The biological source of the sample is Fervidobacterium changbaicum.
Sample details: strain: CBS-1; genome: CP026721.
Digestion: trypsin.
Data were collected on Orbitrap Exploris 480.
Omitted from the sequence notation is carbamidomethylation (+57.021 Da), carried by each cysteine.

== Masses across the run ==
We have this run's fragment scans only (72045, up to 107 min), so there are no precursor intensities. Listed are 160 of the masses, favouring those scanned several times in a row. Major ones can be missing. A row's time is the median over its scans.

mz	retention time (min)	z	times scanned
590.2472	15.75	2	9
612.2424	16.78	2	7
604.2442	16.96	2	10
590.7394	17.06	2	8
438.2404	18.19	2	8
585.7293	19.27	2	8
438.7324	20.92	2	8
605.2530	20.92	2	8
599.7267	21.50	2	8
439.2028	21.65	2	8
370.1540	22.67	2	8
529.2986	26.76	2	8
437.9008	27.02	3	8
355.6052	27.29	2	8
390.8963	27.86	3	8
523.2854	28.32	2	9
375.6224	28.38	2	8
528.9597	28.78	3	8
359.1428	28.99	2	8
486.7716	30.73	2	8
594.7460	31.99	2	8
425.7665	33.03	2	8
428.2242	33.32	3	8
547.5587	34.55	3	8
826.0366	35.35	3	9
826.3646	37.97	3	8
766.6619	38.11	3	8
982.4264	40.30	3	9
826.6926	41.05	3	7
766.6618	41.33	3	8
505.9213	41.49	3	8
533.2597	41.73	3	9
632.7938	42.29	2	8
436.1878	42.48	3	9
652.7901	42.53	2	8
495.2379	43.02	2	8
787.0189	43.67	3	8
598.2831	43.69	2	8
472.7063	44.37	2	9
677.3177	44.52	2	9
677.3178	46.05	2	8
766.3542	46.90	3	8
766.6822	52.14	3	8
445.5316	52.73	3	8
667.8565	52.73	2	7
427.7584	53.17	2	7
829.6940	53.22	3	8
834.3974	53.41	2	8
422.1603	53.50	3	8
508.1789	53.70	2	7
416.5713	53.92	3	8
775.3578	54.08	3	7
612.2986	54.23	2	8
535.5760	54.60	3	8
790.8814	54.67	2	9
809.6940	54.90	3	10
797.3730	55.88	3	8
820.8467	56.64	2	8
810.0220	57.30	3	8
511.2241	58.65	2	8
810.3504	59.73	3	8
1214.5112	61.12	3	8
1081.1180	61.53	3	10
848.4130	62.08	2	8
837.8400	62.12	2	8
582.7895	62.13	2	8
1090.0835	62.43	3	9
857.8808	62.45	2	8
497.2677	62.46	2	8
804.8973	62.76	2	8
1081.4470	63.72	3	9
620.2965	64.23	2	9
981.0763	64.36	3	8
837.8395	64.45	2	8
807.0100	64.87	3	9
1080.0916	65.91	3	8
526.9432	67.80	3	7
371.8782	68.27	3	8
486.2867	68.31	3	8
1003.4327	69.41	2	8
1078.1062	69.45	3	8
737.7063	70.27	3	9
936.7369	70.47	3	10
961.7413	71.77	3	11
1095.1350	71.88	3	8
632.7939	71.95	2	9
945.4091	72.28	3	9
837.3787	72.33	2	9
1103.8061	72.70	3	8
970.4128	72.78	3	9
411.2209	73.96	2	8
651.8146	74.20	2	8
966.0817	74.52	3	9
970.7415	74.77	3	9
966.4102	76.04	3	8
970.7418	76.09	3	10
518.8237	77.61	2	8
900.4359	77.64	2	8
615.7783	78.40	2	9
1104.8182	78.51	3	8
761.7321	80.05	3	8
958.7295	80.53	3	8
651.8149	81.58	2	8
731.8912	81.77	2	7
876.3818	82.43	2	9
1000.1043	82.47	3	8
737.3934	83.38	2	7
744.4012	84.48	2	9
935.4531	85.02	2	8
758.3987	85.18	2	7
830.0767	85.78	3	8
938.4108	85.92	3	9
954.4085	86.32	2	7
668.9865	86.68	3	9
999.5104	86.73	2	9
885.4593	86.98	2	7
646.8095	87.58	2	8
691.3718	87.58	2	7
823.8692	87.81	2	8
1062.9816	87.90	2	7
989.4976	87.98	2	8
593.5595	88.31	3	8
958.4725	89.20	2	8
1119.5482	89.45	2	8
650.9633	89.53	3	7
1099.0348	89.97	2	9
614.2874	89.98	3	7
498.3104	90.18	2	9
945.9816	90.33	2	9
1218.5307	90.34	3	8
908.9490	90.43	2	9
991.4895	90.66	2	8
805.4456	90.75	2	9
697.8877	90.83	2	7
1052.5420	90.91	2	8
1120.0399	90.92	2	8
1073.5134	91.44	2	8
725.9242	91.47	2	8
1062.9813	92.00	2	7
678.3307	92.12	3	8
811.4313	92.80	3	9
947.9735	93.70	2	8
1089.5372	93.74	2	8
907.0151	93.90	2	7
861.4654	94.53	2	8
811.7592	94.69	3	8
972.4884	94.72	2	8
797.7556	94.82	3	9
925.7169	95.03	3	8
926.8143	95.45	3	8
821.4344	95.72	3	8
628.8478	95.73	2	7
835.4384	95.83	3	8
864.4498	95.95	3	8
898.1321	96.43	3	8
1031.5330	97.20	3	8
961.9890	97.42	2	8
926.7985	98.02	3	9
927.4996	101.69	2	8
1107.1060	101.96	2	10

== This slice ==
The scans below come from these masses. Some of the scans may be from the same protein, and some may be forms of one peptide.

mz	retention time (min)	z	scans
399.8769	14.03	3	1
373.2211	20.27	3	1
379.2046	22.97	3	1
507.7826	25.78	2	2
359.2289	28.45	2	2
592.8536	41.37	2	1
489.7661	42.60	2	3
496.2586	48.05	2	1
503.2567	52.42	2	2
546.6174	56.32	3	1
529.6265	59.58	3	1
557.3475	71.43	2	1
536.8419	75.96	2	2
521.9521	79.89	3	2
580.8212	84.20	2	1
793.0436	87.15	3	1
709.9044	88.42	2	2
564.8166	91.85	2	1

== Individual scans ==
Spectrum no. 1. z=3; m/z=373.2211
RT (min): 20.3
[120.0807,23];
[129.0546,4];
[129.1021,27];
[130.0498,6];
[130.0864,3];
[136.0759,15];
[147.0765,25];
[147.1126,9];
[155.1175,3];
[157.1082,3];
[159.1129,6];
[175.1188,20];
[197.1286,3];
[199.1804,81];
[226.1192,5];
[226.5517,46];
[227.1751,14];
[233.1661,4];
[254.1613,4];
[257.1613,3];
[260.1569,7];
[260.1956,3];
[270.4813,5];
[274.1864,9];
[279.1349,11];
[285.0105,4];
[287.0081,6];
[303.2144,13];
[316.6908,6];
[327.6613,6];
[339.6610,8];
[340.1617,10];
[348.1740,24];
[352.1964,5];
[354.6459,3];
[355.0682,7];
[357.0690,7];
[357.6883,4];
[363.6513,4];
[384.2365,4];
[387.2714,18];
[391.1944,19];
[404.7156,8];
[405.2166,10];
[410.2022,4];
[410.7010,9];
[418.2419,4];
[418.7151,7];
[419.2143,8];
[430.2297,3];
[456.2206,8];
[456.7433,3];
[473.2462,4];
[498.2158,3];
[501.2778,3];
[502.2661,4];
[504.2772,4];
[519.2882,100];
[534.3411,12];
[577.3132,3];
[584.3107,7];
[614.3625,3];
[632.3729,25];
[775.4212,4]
ID: RPSDKFIVR (confidence 0.90)
Peak annotations: 120.0807 -> immonium F | 157.1082 -> y1-H2O | 175.1188 -> y1 | 254.1613 -> b2 | 257.1613 -> y2-NH3 | 274.1864 -> y2 | 387.2714 -> y3 | 456.2206 -> b4 | 534.3411 -> y4 | 584.3107 -> b5

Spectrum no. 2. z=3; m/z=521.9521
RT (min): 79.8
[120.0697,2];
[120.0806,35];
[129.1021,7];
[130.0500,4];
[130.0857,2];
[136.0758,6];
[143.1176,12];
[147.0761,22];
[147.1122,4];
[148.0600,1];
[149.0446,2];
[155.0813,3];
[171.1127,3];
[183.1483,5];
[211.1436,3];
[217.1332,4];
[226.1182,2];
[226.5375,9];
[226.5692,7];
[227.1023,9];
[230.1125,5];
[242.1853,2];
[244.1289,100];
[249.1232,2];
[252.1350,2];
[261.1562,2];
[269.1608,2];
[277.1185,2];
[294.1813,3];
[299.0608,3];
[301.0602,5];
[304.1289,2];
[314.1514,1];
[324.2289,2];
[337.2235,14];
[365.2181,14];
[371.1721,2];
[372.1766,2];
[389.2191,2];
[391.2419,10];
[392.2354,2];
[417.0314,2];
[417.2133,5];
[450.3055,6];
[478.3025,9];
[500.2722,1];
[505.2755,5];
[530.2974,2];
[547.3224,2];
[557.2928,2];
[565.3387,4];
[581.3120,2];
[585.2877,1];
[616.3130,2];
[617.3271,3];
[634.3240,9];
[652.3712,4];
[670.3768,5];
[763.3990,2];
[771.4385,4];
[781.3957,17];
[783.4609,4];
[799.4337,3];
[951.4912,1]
ID: LKEELGLFENPFK (confidence 0.99)
Peak annotations: 120.0806 -> immonium F | 129.1021 -> y1-H2O | 130.0857 -> y1-NH3 | 147.1122 -> y1 | 242.1853 -> b2 | 294.1813 -> y2 | 372.1766 -> EEL internal | 392.2354 -> b7++ | 500.2722 -> b4 | 505.2755 -> y4 | 530.2974 -> b9++ | 616.3130 -> y5-H2O | 634.3240 -> y5 | 652.3712 -> b6-H2O | 670.3768 -> b6 | 781.3957 -> y6 | 783.4609 -> b7 | 951.4912 -> y8

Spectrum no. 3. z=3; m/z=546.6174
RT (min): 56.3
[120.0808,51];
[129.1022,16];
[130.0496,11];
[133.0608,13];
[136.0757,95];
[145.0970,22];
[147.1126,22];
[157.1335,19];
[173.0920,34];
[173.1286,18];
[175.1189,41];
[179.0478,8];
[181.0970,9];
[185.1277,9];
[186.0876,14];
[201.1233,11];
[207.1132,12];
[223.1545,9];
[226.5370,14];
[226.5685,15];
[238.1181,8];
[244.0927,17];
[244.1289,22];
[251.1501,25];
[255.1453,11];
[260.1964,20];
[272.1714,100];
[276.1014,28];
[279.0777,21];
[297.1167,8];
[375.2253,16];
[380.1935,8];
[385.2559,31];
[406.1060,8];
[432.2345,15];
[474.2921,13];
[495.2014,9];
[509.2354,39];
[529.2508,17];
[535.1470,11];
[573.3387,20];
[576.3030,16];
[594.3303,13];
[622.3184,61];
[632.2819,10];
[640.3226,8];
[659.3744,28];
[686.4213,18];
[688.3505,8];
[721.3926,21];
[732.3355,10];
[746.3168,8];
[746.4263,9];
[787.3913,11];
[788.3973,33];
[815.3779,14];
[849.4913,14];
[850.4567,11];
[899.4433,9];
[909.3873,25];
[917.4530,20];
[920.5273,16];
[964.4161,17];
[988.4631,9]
ID: HLEELVEEGQVDIK (confidence 0.99)
Peak annotations: 129.1022 -> y1-H2O | 147.1126 -> y1 | 223.1545 -> a2 | 251.1501 -> b2 | 260.1964 -> y2 | 375.2253 -> y3 | 380.1935 -> b3 | 474.2921 -> y4 | 509.2354 -> b4 | 622.3184 -> b5 | 659.3744 -> y6 | 721.3926 -> b6 | 899.4433 -> y8-H2O | 917.4530 -> y8

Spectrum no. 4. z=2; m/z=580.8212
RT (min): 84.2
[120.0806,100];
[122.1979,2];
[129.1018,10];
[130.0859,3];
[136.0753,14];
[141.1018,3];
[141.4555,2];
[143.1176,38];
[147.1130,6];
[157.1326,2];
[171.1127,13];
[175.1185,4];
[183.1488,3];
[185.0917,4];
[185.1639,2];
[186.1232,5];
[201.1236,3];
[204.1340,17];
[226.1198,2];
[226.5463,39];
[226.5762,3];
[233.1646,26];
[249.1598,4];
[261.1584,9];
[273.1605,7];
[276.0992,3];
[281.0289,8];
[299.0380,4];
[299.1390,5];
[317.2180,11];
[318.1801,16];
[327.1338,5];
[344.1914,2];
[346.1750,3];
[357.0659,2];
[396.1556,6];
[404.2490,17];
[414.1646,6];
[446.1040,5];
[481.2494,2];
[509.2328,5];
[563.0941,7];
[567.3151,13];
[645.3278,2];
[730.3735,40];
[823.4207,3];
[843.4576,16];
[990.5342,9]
ID: GLFIYYSLGK (confidence 0.99)
Peak annotations: 120.0806 -> immonium F | 129.1018 -> y1-H2O | 130.0859 -> y1-NH3 | 136.0753 -> immonium Y | 143.1176 -> a2 | 147.1130 -> y1 | 171.1127 -> b2 | 186.1232 -> y2-H2O | 201.1236 -> SL internal | 204.1340 -> y2 | 233.1646 -> LF-CO internal | 261.1584 -> LF internal | 299.1390 -> YY-CO internal | 317.2180 -> y3 | 318.1801 -> b3 | 327.1338 -> YY internal | 396.1556 -> YYS-H2O internal | 404.2490 -> y4 | 414.1646 -> YYS internal | 567.3151 -> y5 | 730.3735 -> y6 | 843.4576 -> y7 | 990.5342 -> y8

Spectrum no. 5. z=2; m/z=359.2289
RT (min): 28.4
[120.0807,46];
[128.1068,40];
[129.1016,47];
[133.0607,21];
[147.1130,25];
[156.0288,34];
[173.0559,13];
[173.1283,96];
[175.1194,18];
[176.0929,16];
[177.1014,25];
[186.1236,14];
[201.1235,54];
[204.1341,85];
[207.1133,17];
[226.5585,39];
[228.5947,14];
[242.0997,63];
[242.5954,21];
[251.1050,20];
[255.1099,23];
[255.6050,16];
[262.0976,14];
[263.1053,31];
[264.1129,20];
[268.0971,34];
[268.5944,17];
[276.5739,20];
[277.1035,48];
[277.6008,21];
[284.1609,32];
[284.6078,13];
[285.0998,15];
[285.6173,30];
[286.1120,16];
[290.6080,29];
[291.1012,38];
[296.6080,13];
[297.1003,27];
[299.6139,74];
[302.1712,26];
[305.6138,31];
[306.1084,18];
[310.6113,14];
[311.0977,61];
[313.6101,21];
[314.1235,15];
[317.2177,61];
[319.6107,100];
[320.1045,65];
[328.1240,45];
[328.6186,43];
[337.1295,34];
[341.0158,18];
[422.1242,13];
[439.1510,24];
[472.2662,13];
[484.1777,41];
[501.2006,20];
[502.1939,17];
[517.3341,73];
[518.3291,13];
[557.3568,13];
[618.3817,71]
ID: VTSLIGK (confidence 0.95)
Peak annotations: 129.1016 -> y1-H2O | 147.1130 -> y1 | 173.1283 -> a2 | 186.1236 -> y2-H2O | 201.1235 -> b2 | 204.1341 -> y2 | 284.1609 -> TSL-H2O internal | 302.1712 -> TSL internal | 317.2177 -> y3 | 517.3341 -> y5 | 618.3817 -> y6

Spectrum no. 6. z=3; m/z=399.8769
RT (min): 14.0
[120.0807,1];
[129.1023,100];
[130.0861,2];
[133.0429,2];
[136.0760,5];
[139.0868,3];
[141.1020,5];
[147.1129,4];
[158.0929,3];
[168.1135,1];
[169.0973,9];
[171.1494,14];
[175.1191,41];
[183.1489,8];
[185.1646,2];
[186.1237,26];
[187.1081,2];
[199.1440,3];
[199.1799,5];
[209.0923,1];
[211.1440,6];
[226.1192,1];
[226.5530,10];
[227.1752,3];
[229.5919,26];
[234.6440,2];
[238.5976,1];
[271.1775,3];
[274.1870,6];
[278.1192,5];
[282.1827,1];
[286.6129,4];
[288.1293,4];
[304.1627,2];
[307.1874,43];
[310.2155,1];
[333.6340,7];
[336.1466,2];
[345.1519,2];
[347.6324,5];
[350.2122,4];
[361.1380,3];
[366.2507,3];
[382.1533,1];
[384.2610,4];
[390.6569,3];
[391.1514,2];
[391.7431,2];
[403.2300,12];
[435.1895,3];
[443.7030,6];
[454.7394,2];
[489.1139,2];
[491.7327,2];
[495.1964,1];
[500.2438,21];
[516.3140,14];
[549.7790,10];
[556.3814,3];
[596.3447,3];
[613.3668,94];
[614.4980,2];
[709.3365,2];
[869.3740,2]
ID: VVLCEEHRR (confidence 0.99)
Peak annotations: 133.0429 -> immonium C(cam) | 158.0929 -> y1-NH3 | 171.1494 -> a2 | 175.1191 -> y1 | 199.1440 -> b2 | 234.6440 -> y3++ | 435.1895 -> y6-NH3++ | 443.7030 -> y6++ | 491.7327 -> y7-NH3++ | 500.2438 -> y7++ | 549.7790 -> y8++ | 709.3365 -> y5-NH3 | 869.3740 -> y6-NH3

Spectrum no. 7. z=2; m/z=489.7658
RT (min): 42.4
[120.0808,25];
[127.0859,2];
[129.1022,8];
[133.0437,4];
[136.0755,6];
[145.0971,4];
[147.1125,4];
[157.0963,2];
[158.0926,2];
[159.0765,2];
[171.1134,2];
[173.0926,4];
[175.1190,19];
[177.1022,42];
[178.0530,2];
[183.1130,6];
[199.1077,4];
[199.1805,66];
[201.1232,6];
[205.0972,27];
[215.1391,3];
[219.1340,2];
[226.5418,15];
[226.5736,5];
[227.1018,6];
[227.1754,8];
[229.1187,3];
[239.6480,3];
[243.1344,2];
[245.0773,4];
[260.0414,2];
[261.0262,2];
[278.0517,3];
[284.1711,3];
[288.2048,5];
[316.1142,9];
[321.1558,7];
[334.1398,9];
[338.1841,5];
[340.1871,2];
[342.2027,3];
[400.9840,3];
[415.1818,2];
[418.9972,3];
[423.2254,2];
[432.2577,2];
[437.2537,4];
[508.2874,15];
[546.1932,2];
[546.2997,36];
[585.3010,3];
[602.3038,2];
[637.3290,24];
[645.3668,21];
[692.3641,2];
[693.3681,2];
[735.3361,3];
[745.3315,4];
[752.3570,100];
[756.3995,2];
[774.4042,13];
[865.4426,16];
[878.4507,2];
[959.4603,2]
ID: LIDEAVYR (confidence 0.99)
Peak annotations: 136.0755 -> immonium Y | 158.0926 -> y1-NH3 | 171.1134 -> AV internal | 175.1190 -> y1 | 199.1805 -> a2 | 201.1232 -> ID-CO internal | 227.1754 -> b2 | 229.1187 -> ID internal | 245.0773 -> DE internal | 316.1142 -> DEA internal | 321.1558 -> y2-NH3 | 338.1841 -> y2 | 342.2027 -> b3 | 415.1818 -> DEAV internal | 437.2537 -> y3 | 508.2874 -> y4 | 637.3290 -> y5 | 735.3361 -> y6-NH3 | 752.3570 -> y6 | 865.4426 -> y7

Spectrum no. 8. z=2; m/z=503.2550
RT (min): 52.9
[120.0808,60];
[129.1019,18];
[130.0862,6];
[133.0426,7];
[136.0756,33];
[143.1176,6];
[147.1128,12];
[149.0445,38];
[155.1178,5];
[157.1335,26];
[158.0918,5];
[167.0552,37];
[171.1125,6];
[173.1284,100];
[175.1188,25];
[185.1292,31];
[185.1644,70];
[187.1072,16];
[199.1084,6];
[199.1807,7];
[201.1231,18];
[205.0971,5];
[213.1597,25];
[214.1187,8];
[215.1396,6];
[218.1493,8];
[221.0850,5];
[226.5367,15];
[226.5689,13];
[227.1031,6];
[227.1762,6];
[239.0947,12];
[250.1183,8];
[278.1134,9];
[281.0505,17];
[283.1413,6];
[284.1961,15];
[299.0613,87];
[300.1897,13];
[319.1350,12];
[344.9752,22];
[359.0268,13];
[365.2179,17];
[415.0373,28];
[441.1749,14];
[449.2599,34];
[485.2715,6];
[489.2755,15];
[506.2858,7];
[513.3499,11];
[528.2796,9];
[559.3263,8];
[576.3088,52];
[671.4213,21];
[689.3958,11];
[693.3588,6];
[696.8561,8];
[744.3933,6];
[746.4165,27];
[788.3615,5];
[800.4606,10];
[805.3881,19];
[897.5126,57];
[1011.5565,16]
ID: SINYYFAK (confidence 0.99)
Peak annotations: 120.0808 -> immonium F | 129.1019 -> y1-H2O | 130.0862 -> y1-NH3 | 136.0756 -> immonium Y | 147.1128 -> y1 | 173.1284 -> a2 | 201.1231 -> b2 | 218.1493 -> y2 | 365.2179 -> y3 | 441.1749 -> NYY internal | 528.2796 -> y4 | 788.3615 -> b6 | 805.3881 -> y6
Likely interfering peptide: VIAIVNPESAPLKR (3+, m/z 502.97): 175.1188 -> y1 | 213.1597 -> b2 | 284.1961 -> b3 | 513.3499 -> y4 | 671.4213 -> y6 | 800.4606 -> y7 | 897.5126 -> y8 | 1011.5565 -> y9

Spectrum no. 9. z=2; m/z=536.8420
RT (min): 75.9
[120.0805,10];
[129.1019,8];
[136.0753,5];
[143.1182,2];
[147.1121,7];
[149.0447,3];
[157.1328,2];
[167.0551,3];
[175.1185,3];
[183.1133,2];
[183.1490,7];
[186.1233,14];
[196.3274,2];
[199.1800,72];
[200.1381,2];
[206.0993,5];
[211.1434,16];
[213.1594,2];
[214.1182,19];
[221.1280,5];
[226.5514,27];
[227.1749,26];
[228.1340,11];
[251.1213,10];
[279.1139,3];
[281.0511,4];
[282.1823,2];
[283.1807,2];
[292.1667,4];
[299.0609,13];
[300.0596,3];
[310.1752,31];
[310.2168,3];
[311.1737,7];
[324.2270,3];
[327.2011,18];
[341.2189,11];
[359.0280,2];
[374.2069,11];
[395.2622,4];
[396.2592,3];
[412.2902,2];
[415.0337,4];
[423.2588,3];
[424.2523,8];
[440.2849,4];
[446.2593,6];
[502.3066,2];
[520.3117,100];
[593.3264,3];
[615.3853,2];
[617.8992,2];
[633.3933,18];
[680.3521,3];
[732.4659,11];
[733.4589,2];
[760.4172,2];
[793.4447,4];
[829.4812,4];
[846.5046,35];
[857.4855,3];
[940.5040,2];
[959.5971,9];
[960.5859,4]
ID: ILNVIPIYK (confidence 0.99)
Peak annotations: 129.1019 -> y1-H2O | 136.0753 -> immonium Y | 147.1121 -> y1 | 183.1490 -> IP-CO internal | 186.1233 -> NV-CO internal | 199.1800 -> a2 | 200.1381 -> LN-CO internal | 211.1434 -> IP internal | 213.1594 -> VI internal | 214.1182 -> NV internal | 227.1749 -> b2 | 228.1340 -> LN internal | 292.1667 -> y2-H2O | 310.1752 -> y2 | 324.2270 -> IPI internal | 327.2011 -> LNV internal | 341.2189 -> b3 | 374.2069 -> PIY internal | 412.2902 -> a4 | 423.2588 -> y3 | 424.2523 -> NVIP internal | 440.2849 -> b4 | 520.3117 -> y4 | 633.3933 -> y5 | 732.4659 -> y6 | 829.4812 -> y7-NH3 | 846.5046 -> y7 | 959.5971 -> y8

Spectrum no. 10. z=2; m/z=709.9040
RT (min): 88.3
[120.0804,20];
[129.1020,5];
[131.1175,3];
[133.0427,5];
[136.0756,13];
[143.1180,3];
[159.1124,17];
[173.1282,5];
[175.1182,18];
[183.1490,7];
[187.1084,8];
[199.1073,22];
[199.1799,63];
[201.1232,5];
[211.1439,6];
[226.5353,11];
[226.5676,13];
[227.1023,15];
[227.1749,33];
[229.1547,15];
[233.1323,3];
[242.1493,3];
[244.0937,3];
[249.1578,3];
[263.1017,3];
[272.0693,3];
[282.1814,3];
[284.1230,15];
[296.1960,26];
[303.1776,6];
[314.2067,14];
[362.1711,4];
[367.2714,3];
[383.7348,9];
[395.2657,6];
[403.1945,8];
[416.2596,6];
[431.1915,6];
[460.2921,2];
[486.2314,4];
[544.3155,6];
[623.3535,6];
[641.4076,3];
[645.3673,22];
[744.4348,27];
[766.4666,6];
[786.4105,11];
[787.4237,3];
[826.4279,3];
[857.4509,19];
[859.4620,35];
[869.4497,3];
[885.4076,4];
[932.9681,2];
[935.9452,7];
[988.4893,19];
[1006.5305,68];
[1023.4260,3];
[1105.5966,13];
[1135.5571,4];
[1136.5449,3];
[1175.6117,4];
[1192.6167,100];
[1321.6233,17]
ID: LISVFDVTQLQR (confidence 0.99)
Peak annotations: 120.0804 -> immonium F | 159.1124 -> SV-CO internal | 173.1282 -> IS-CO internal | 175.1182 -> y1 | 187.1084 -> SV internal | 199.1799 -> a2 | 201.1232 -> IS internal | 227.1749 -> b2 | 242.1493 -> QL internal | 263.1017 -> FD internal | 296.1960 -> b3-H2O | 303.1776 -> y2 | 314.2067 -> b3 | 362.1711 -> VFD internal | 395.2657 -> b4-H2O | 416.2596 -> y3 | 544.3155 -> y4 | 645.3673 -> y5 | 744.4348 -> y6 | 859.4620 -> y7 | 1006.5305 -> y8 | 1105.5966 -> y9 | 1175.6117 -> y10-NH3

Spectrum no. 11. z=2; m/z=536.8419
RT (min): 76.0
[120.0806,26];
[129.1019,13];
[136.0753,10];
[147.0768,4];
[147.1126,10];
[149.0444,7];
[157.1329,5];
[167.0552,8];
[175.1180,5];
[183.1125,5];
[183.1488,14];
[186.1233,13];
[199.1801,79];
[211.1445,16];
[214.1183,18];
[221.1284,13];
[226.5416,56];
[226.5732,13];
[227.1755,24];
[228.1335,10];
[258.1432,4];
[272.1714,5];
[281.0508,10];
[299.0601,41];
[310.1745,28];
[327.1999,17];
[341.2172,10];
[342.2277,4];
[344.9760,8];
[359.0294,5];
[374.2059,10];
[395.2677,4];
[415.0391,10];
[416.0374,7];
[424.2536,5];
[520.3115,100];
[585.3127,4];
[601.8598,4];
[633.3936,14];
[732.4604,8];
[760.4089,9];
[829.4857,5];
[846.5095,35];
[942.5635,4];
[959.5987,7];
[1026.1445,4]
The same precursor as scan 9 and at about the same time. The peaks in common include that scan's b3, y1, y2, y4, y5, y6, y7 and y8.
ID: ILNVIPIYK (confidence 0.99)
Peak annotations: 129.1019 -> y1-H2O | 136.0753 -> immonium Y | 147.1126 -> y1 | 183.1488 -> IP-CO internal | 186.1233 -> NV-CO internal | 199.1801 -> a2 | 211.1445 -> IP internal | 214.1183 -> NV internal | 227.1755 -> b2 | 228.1335 -> LN internal | 310.1745 -> y2 | 327.1999 -> LNV internal | 341.2172 -> b3 | 374.2059 -> PIY internal | 424.2536 -> NVIP internal | 520.3115 -> y4 | 633.3936 -> y5 | 732.4604 -> y6 | 829.4857 -> y7-NH3 | 846.5095 -> y7 | 942.5635 -> y8-NH3 | 959.5987 -> y8

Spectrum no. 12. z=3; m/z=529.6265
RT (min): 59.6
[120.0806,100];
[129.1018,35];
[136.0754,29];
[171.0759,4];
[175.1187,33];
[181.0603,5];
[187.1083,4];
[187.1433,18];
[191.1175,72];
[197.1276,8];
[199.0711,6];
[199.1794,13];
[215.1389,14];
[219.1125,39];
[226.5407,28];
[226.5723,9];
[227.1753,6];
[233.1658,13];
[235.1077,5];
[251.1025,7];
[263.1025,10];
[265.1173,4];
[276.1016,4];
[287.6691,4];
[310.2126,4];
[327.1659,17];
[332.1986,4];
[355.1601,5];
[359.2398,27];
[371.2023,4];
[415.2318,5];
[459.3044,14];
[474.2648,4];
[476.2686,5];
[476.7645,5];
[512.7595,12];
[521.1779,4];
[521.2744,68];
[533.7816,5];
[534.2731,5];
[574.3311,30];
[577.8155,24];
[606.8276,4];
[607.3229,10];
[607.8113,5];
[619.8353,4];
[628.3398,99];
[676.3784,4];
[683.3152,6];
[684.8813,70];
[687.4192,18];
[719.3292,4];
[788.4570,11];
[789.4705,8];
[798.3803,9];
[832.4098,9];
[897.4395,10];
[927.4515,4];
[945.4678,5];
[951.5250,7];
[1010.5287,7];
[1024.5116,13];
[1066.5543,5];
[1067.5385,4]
ID: AFITLPGRQEDLAR (confidence 0.99)
Peak annotations: 120.0806 -> immonium F | 175.1187 -> y1 | 187.1433 -> IT-CO internal | 191.1175 -> a2 | 197.1276 -> IT-H2O internal | 215.1389 -> IT internal | 219.1125 -> b2 | 332.1986 -> b3 | 359.2398 -> y3 | 415.2318 -> b4-H2O | 474.2648 -> y4 | 512.7595 -> y9-NH3++ | 521.2744 -> y9++ | 577.8155 -> y10++ | 628.3398 -> y11++ | 684.8813 -> y12++ | 1024.5116 -> y9-NH3

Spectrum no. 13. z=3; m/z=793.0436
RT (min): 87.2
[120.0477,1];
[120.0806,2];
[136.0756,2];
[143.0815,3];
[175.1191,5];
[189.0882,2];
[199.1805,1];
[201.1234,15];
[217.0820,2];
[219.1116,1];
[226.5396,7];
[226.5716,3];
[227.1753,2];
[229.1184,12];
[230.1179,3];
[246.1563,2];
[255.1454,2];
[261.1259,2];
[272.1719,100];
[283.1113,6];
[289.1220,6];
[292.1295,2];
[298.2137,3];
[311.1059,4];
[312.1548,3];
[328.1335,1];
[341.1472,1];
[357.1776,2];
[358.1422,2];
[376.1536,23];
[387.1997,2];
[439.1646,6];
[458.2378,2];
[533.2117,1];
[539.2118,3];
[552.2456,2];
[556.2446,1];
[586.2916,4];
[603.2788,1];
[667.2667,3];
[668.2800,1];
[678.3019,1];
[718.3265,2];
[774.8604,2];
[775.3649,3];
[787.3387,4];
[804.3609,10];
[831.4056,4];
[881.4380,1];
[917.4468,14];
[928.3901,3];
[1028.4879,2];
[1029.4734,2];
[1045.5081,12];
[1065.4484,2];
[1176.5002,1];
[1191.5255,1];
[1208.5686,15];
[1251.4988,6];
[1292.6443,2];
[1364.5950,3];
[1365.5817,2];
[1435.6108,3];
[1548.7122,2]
ID: AASEADAVILALGEHYDMSGEAR picked at isotope +1 (confidence 0.90)
Peak annotations: 136.0756 -> immonium Y | 143.0815 -> b2 | 175.1191 -> y1 | 230.1179 -> b3 | 246.1563 -> y2 | 341.1472 -> b4-H2O | 718.3265 -> y13++ | 774.8604 -> y14++ | 775.3649 -> y14++ M+1 | 831.4056 -> y15++ | 928.3901 -> y8 | 1065.4484 -> y9 | 1251.4988 -> y11 | 1364.5950 -> y12 | 1435.6108 -> y13 | 1548.7122 -> y14

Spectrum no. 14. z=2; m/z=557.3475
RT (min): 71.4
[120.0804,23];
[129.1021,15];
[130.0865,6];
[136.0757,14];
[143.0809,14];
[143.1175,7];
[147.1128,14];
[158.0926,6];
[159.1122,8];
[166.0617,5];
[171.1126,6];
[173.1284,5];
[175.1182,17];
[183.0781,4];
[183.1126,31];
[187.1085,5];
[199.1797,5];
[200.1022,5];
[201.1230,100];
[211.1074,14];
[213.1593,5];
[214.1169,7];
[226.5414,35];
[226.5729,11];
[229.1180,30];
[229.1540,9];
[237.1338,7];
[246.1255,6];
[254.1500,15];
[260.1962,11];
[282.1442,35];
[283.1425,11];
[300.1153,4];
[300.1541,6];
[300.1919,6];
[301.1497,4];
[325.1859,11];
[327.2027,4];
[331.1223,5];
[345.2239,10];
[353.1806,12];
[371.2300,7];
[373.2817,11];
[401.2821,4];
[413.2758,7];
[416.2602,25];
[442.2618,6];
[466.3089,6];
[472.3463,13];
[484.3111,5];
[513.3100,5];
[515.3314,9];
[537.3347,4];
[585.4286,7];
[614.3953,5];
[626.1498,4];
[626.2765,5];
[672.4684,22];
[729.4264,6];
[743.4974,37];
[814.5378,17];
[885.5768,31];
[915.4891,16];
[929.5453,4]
ID: EVAAASIVLLK (confidence 0.99)
Peak annotations: 129.1021 -> y1-H2O | 130.0865 -> y1-NH3 | 143.0809 -> AA internal | 143.1175 -> VA-CO internal | 147.1128 -> y1 | 171.1126 -> VA internal | 201.1230 -> a2 | 211.1074 -> b2-H2O | 213.1593 -> IV internal | 214.1169 -> AAA internal | 229.1180 -> b2 | 260.1962 -> y2 | 282.1442 -> b3-H2O | 300.1541 -> b3 | 300.1919 -> SIV internal | 301.1497 -> AAAS internal | 353.1806 -> b4-H2O | 371.2300 -> ASIV internal | 373.2817 -> y3 | 413.2758 -> SIVL internal | 472.3463 -> y4 | 484.3111 -> y10-NH3++ | 585.4286 -> y5 | 672.4684 -> y6 | 743.4974 -> y7 | 814.5378 -> y8 | 885.5768 -> y9

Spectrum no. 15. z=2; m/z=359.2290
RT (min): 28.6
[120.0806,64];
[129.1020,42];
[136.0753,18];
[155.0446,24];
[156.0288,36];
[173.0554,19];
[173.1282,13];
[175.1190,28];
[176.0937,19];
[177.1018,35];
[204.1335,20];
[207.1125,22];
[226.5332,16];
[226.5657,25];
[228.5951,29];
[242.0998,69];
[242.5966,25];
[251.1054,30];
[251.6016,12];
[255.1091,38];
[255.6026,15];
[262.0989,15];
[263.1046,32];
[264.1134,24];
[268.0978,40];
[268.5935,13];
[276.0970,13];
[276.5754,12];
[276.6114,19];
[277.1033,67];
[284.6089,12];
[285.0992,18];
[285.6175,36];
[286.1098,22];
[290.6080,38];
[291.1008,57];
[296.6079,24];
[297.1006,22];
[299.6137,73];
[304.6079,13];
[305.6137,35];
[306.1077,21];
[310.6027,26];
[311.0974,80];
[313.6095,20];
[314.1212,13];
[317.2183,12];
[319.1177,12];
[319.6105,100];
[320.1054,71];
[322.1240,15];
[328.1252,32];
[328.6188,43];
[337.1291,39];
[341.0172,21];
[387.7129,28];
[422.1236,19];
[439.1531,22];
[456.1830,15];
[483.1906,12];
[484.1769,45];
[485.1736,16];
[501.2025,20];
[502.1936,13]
ID: VTSLIGK (confidence 0.75); other (confidence 0.25)
Peak annotations: 129.1020 -> y1-H2O | 173.1282 -> a2 | 204.1335 -> y2 | 317.2183 -> y3

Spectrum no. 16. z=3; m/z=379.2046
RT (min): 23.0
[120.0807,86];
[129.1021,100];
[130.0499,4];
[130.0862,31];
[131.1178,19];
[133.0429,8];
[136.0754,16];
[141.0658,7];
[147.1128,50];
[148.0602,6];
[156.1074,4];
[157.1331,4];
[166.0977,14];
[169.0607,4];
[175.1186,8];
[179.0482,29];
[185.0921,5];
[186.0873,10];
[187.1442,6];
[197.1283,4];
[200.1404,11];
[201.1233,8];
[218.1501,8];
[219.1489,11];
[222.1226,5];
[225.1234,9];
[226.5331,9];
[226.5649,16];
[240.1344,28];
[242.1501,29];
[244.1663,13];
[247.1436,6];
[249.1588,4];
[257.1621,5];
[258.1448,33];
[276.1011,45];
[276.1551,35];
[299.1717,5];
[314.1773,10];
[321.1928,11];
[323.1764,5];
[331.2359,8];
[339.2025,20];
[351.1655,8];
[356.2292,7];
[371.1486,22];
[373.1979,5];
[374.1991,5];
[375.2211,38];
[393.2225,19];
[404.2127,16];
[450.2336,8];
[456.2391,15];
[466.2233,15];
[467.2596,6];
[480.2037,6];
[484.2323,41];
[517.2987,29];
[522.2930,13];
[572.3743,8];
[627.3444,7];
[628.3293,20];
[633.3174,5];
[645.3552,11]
ID: EKVQEFVEK (confidence 0.90)
Peak annotations: 120.0807 -> immonium F | 129.1021 -> y1-H2O | 130.0862 -> y1-NH3 | 147.1128 -> y1 | 240.1344 -> b2-H2O | 258.1448 -> b2 | 276.1551 -> y2 | 339.2025 -> b3-H2O | 356.2292 -> KVQ internal | 373.1979 -> p-H2O+++ | 375.2211 -> y3 | 467.2596 -> b4-H2O | 522.2930 -> y4

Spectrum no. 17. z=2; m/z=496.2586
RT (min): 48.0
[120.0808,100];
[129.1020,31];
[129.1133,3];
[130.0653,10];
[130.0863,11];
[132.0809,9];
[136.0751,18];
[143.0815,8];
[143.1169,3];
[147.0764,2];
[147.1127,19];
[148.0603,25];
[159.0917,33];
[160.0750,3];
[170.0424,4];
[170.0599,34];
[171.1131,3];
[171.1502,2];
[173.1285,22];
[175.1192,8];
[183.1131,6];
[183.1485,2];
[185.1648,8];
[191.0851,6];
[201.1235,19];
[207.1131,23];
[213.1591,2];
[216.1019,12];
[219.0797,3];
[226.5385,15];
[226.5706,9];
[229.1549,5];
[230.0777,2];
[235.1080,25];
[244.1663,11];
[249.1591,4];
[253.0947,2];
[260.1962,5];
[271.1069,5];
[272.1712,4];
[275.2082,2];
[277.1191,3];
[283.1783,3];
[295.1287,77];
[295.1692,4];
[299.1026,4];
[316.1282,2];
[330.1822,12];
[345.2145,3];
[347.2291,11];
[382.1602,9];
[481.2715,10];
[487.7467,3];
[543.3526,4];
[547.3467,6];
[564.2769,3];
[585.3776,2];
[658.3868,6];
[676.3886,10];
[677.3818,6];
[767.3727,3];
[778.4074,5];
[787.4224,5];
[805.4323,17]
ID: WEETVSLK (confidence 0.99)
Peak annotations: 129.1020 -> y1-H2O | 130.0863 -> y1-NH3 | 147.1127 -> y1 | 159.0917 -> immonium W | 260.1962 -> y2 | 316.1282 -> b2 | 330.1822 -> y6-NH3++ | 347.2291 -> y3 | 487.7467 -> p-NH3++ | 547.3467 -> y5 | 658.3868 -> y6-H2O | 676.3886 -> y6 | 787.4224 -> y7-H2O | 805.4323 -> y7

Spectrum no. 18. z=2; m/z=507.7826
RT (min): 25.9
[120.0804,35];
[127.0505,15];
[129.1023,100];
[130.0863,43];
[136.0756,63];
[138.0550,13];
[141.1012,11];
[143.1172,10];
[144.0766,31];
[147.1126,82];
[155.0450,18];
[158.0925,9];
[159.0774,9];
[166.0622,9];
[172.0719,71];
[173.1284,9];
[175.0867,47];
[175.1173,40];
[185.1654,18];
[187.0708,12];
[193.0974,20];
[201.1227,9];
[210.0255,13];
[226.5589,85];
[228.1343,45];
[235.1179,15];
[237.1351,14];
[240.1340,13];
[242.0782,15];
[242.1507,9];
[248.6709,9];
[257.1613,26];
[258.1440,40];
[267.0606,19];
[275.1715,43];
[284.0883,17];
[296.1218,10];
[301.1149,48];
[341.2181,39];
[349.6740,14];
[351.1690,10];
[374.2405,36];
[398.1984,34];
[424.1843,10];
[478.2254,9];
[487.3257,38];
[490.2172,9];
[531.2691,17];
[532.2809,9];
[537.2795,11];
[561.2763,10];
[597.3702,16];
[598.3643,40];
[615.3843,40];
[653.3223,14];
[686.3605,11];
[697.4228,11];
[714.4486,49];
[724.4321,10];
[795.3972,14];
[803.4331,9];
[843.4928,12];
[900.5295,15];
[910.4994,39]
ID: NGEVQLVQK (confidence 0.99)
Peak annotations: 129.1023 -> y1-H2O | 130.0863 -> y1-NH3 | 144.0766 -> a2 | 147.1126 -> y1 | 155.0450 -> b2-NH3 | 172.0719 -> b2 | 257.1613 -> y2-H2O | 258.1440 -> y2-NH3 | 275.1715 -> y2 | 284.0883 -> b3-NH3 | 301.1149 -> b3 | 341.2181 -> VQL internal | 374.2405 -> y3 | 487.3257 -> y4 | 598.3643 -> y5-NH3 | 615.3843 -> y5 | 697.4228 -> y6-NH3 | 714.4486 -> y6 | 843.4928 -> y7

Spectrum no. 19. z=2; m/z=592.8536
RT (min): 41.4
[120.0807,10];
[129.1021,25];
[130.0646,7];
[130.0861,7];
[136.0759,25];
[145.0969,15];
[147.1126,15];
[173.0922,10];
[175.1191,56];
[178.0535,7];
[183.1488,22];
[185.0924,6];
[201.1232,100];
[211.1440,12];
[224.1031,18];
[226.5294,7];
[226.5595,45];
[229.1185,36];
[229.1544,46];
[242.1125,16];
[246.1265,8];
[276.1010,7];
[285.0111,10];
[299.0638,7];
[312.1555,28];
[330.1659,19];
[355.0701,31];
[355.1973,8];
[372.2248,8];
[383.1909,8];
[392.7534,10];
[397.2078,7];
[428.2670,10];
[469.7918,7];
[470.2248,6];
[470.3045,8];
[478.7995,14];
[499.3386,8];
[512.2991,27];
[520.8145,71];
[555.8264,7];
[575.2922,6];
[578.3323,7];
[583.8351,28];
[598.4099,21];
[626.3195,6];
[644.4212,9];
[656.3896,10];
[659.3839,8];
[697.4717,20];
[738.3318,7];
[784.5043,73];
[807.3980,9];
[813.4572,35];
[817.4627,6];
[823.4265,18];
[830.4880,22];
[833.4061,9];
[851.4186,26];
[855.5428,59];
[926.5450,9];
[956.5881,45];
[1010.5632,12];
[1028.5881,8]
ID: DLTASVVRPVK (confidence 0.99)
Peak annotations: 129.1021 -> y1-H2O | 130.0861 -> y1-NH3 | 145.0969 -> TA-CO internal | 147.1126 -> y1 | 173.0922 -> TA internal | 201.1232 -> a2 | 229.1185 -> b2 | 229.1544 -> y2-NH3 | 312.1555 -> b3-H2O | 330.1659 -> b3 | 383.1909 -> b4-H2O | 392.7534 -> y7++ | 469.7918 -> y9-H2O++ | 470.2248 -> b5-H2O | 478.7995 -> y9++ | 499.3386 -> y4 | 598.4099 -> y5 | 697.4717 -> y6 | 784.5043 -> y7 | 855.5428 -> y8 | 956.5881 -> y9

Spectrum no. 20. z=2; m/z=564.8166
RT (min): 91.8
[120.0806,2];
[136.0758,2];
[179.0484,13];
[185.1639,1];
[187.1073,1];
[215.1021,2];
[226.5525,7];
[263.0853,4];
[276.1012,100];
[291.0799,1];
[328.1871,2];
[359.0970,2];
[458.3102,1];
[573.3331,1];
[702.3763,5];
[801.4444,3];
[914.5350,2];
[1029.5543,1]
ID: VDLVEDLLGR (confidence 0.90)
Peak annotations: 187.1073 -> a2 | 215.1021 -> b2 | 328.1871 -> b3 | 458.3102 -> y4 | 573.3331 -> y5 | 702.3763 -> y6 | 801.4444 -> y7 | 914.5350 -> y8 | 1029.5543 -> y9

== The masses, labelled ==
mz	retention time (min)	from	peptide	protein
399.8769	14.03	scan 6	VVLCEEHRR	beta-glucosidase (A0ABX5QRK7)
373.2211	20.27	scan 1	RPSDKFIVR	rplB
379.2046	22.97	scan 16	EKVQEFVEK	DegV family EDD domain-containing protein (A0AAE6CEK3)
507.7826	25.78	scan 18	NGEVQLVQK	DegV family EDD domain-containing protein (A0AAE6CEK3)
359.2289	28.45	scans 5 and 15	VTSLIGK	DegV family EDD domain-containing protein (A0AAE6CEK3)
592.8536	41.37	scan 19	DLTASVVRPVK	beta-glucosidase (A0ABX5QRK7)
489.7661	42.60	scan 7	LIDEAVYR	beta-glucosidase (A0ABX5QRK7)
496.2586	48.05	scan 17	WEETVSLK	beta-glucosidase (A0ABX5QRK7)
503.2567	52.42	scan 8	SINYYFAK	ABC transporter permease (A0ABX5QVK0)
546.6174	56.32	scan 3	HLEELVEEGQVDIK	beta-glucosidase (A0ABX5QRK7)
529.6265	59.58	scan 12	AFITLPGRQEDLAR	beta-glucosidase (A0ABX5QRK7)
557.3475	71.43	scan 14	EVAAASIVLLK	beta-glucosidase (A0ABX5QRK7)
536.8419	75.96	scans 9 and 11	ILNVIPIYK	ABC transporter permease (A0ABX5QVK0)
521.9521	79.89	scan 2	LKEELGLFENPFK	beta-glucosidase (A0ABX5QRK7)
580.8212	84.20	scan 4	GLFIYYSLGK	ABC transporter permease (A0ABX5QVK0)
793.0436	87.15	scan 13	AASEADAVILALGEHYDMSGEAR picked at isotope +1	beta-glucosidase (A0ABX5QRK7)
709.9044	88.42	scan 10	LISVFDVTQLQR	DegV family EDD domain-containing protein (A0AAE6CEK3)
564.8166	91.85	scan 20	VDLVEDLLGR	DegV family EDD domain-containing protein (A0AAE6CEK3)

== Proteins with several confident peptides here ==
- Scans 2, 3, 6, 7, 12, 13, 14, 17 and 19: 9 peptides of beta-glucosidase (CBS1_03500, A0ABX5QRK7). These scans cover residues 306-327, 331-343, 353-361, 365-375, 411-418, 456-478, 481-494 and 652-662 of its 724 residues.
- Scans 4, 8, 9 and 11: 3 peptides of ABC transporter permease (CBS1_06585, A0ABX5QVK0). These scans cover residues 202-211, 214-221 and 311-319 of its 374 residues.
- Scans 5, 10, 16, 18 and 20: 5 peptides of DegV family EDD domain-containing protein (CBS1_09835, A0AAE6CEK3). These scans cover residues 64-73, 151-162, 169-175, 188-196 and 209-217 of its 277 residues. Scan 15 may belong here too.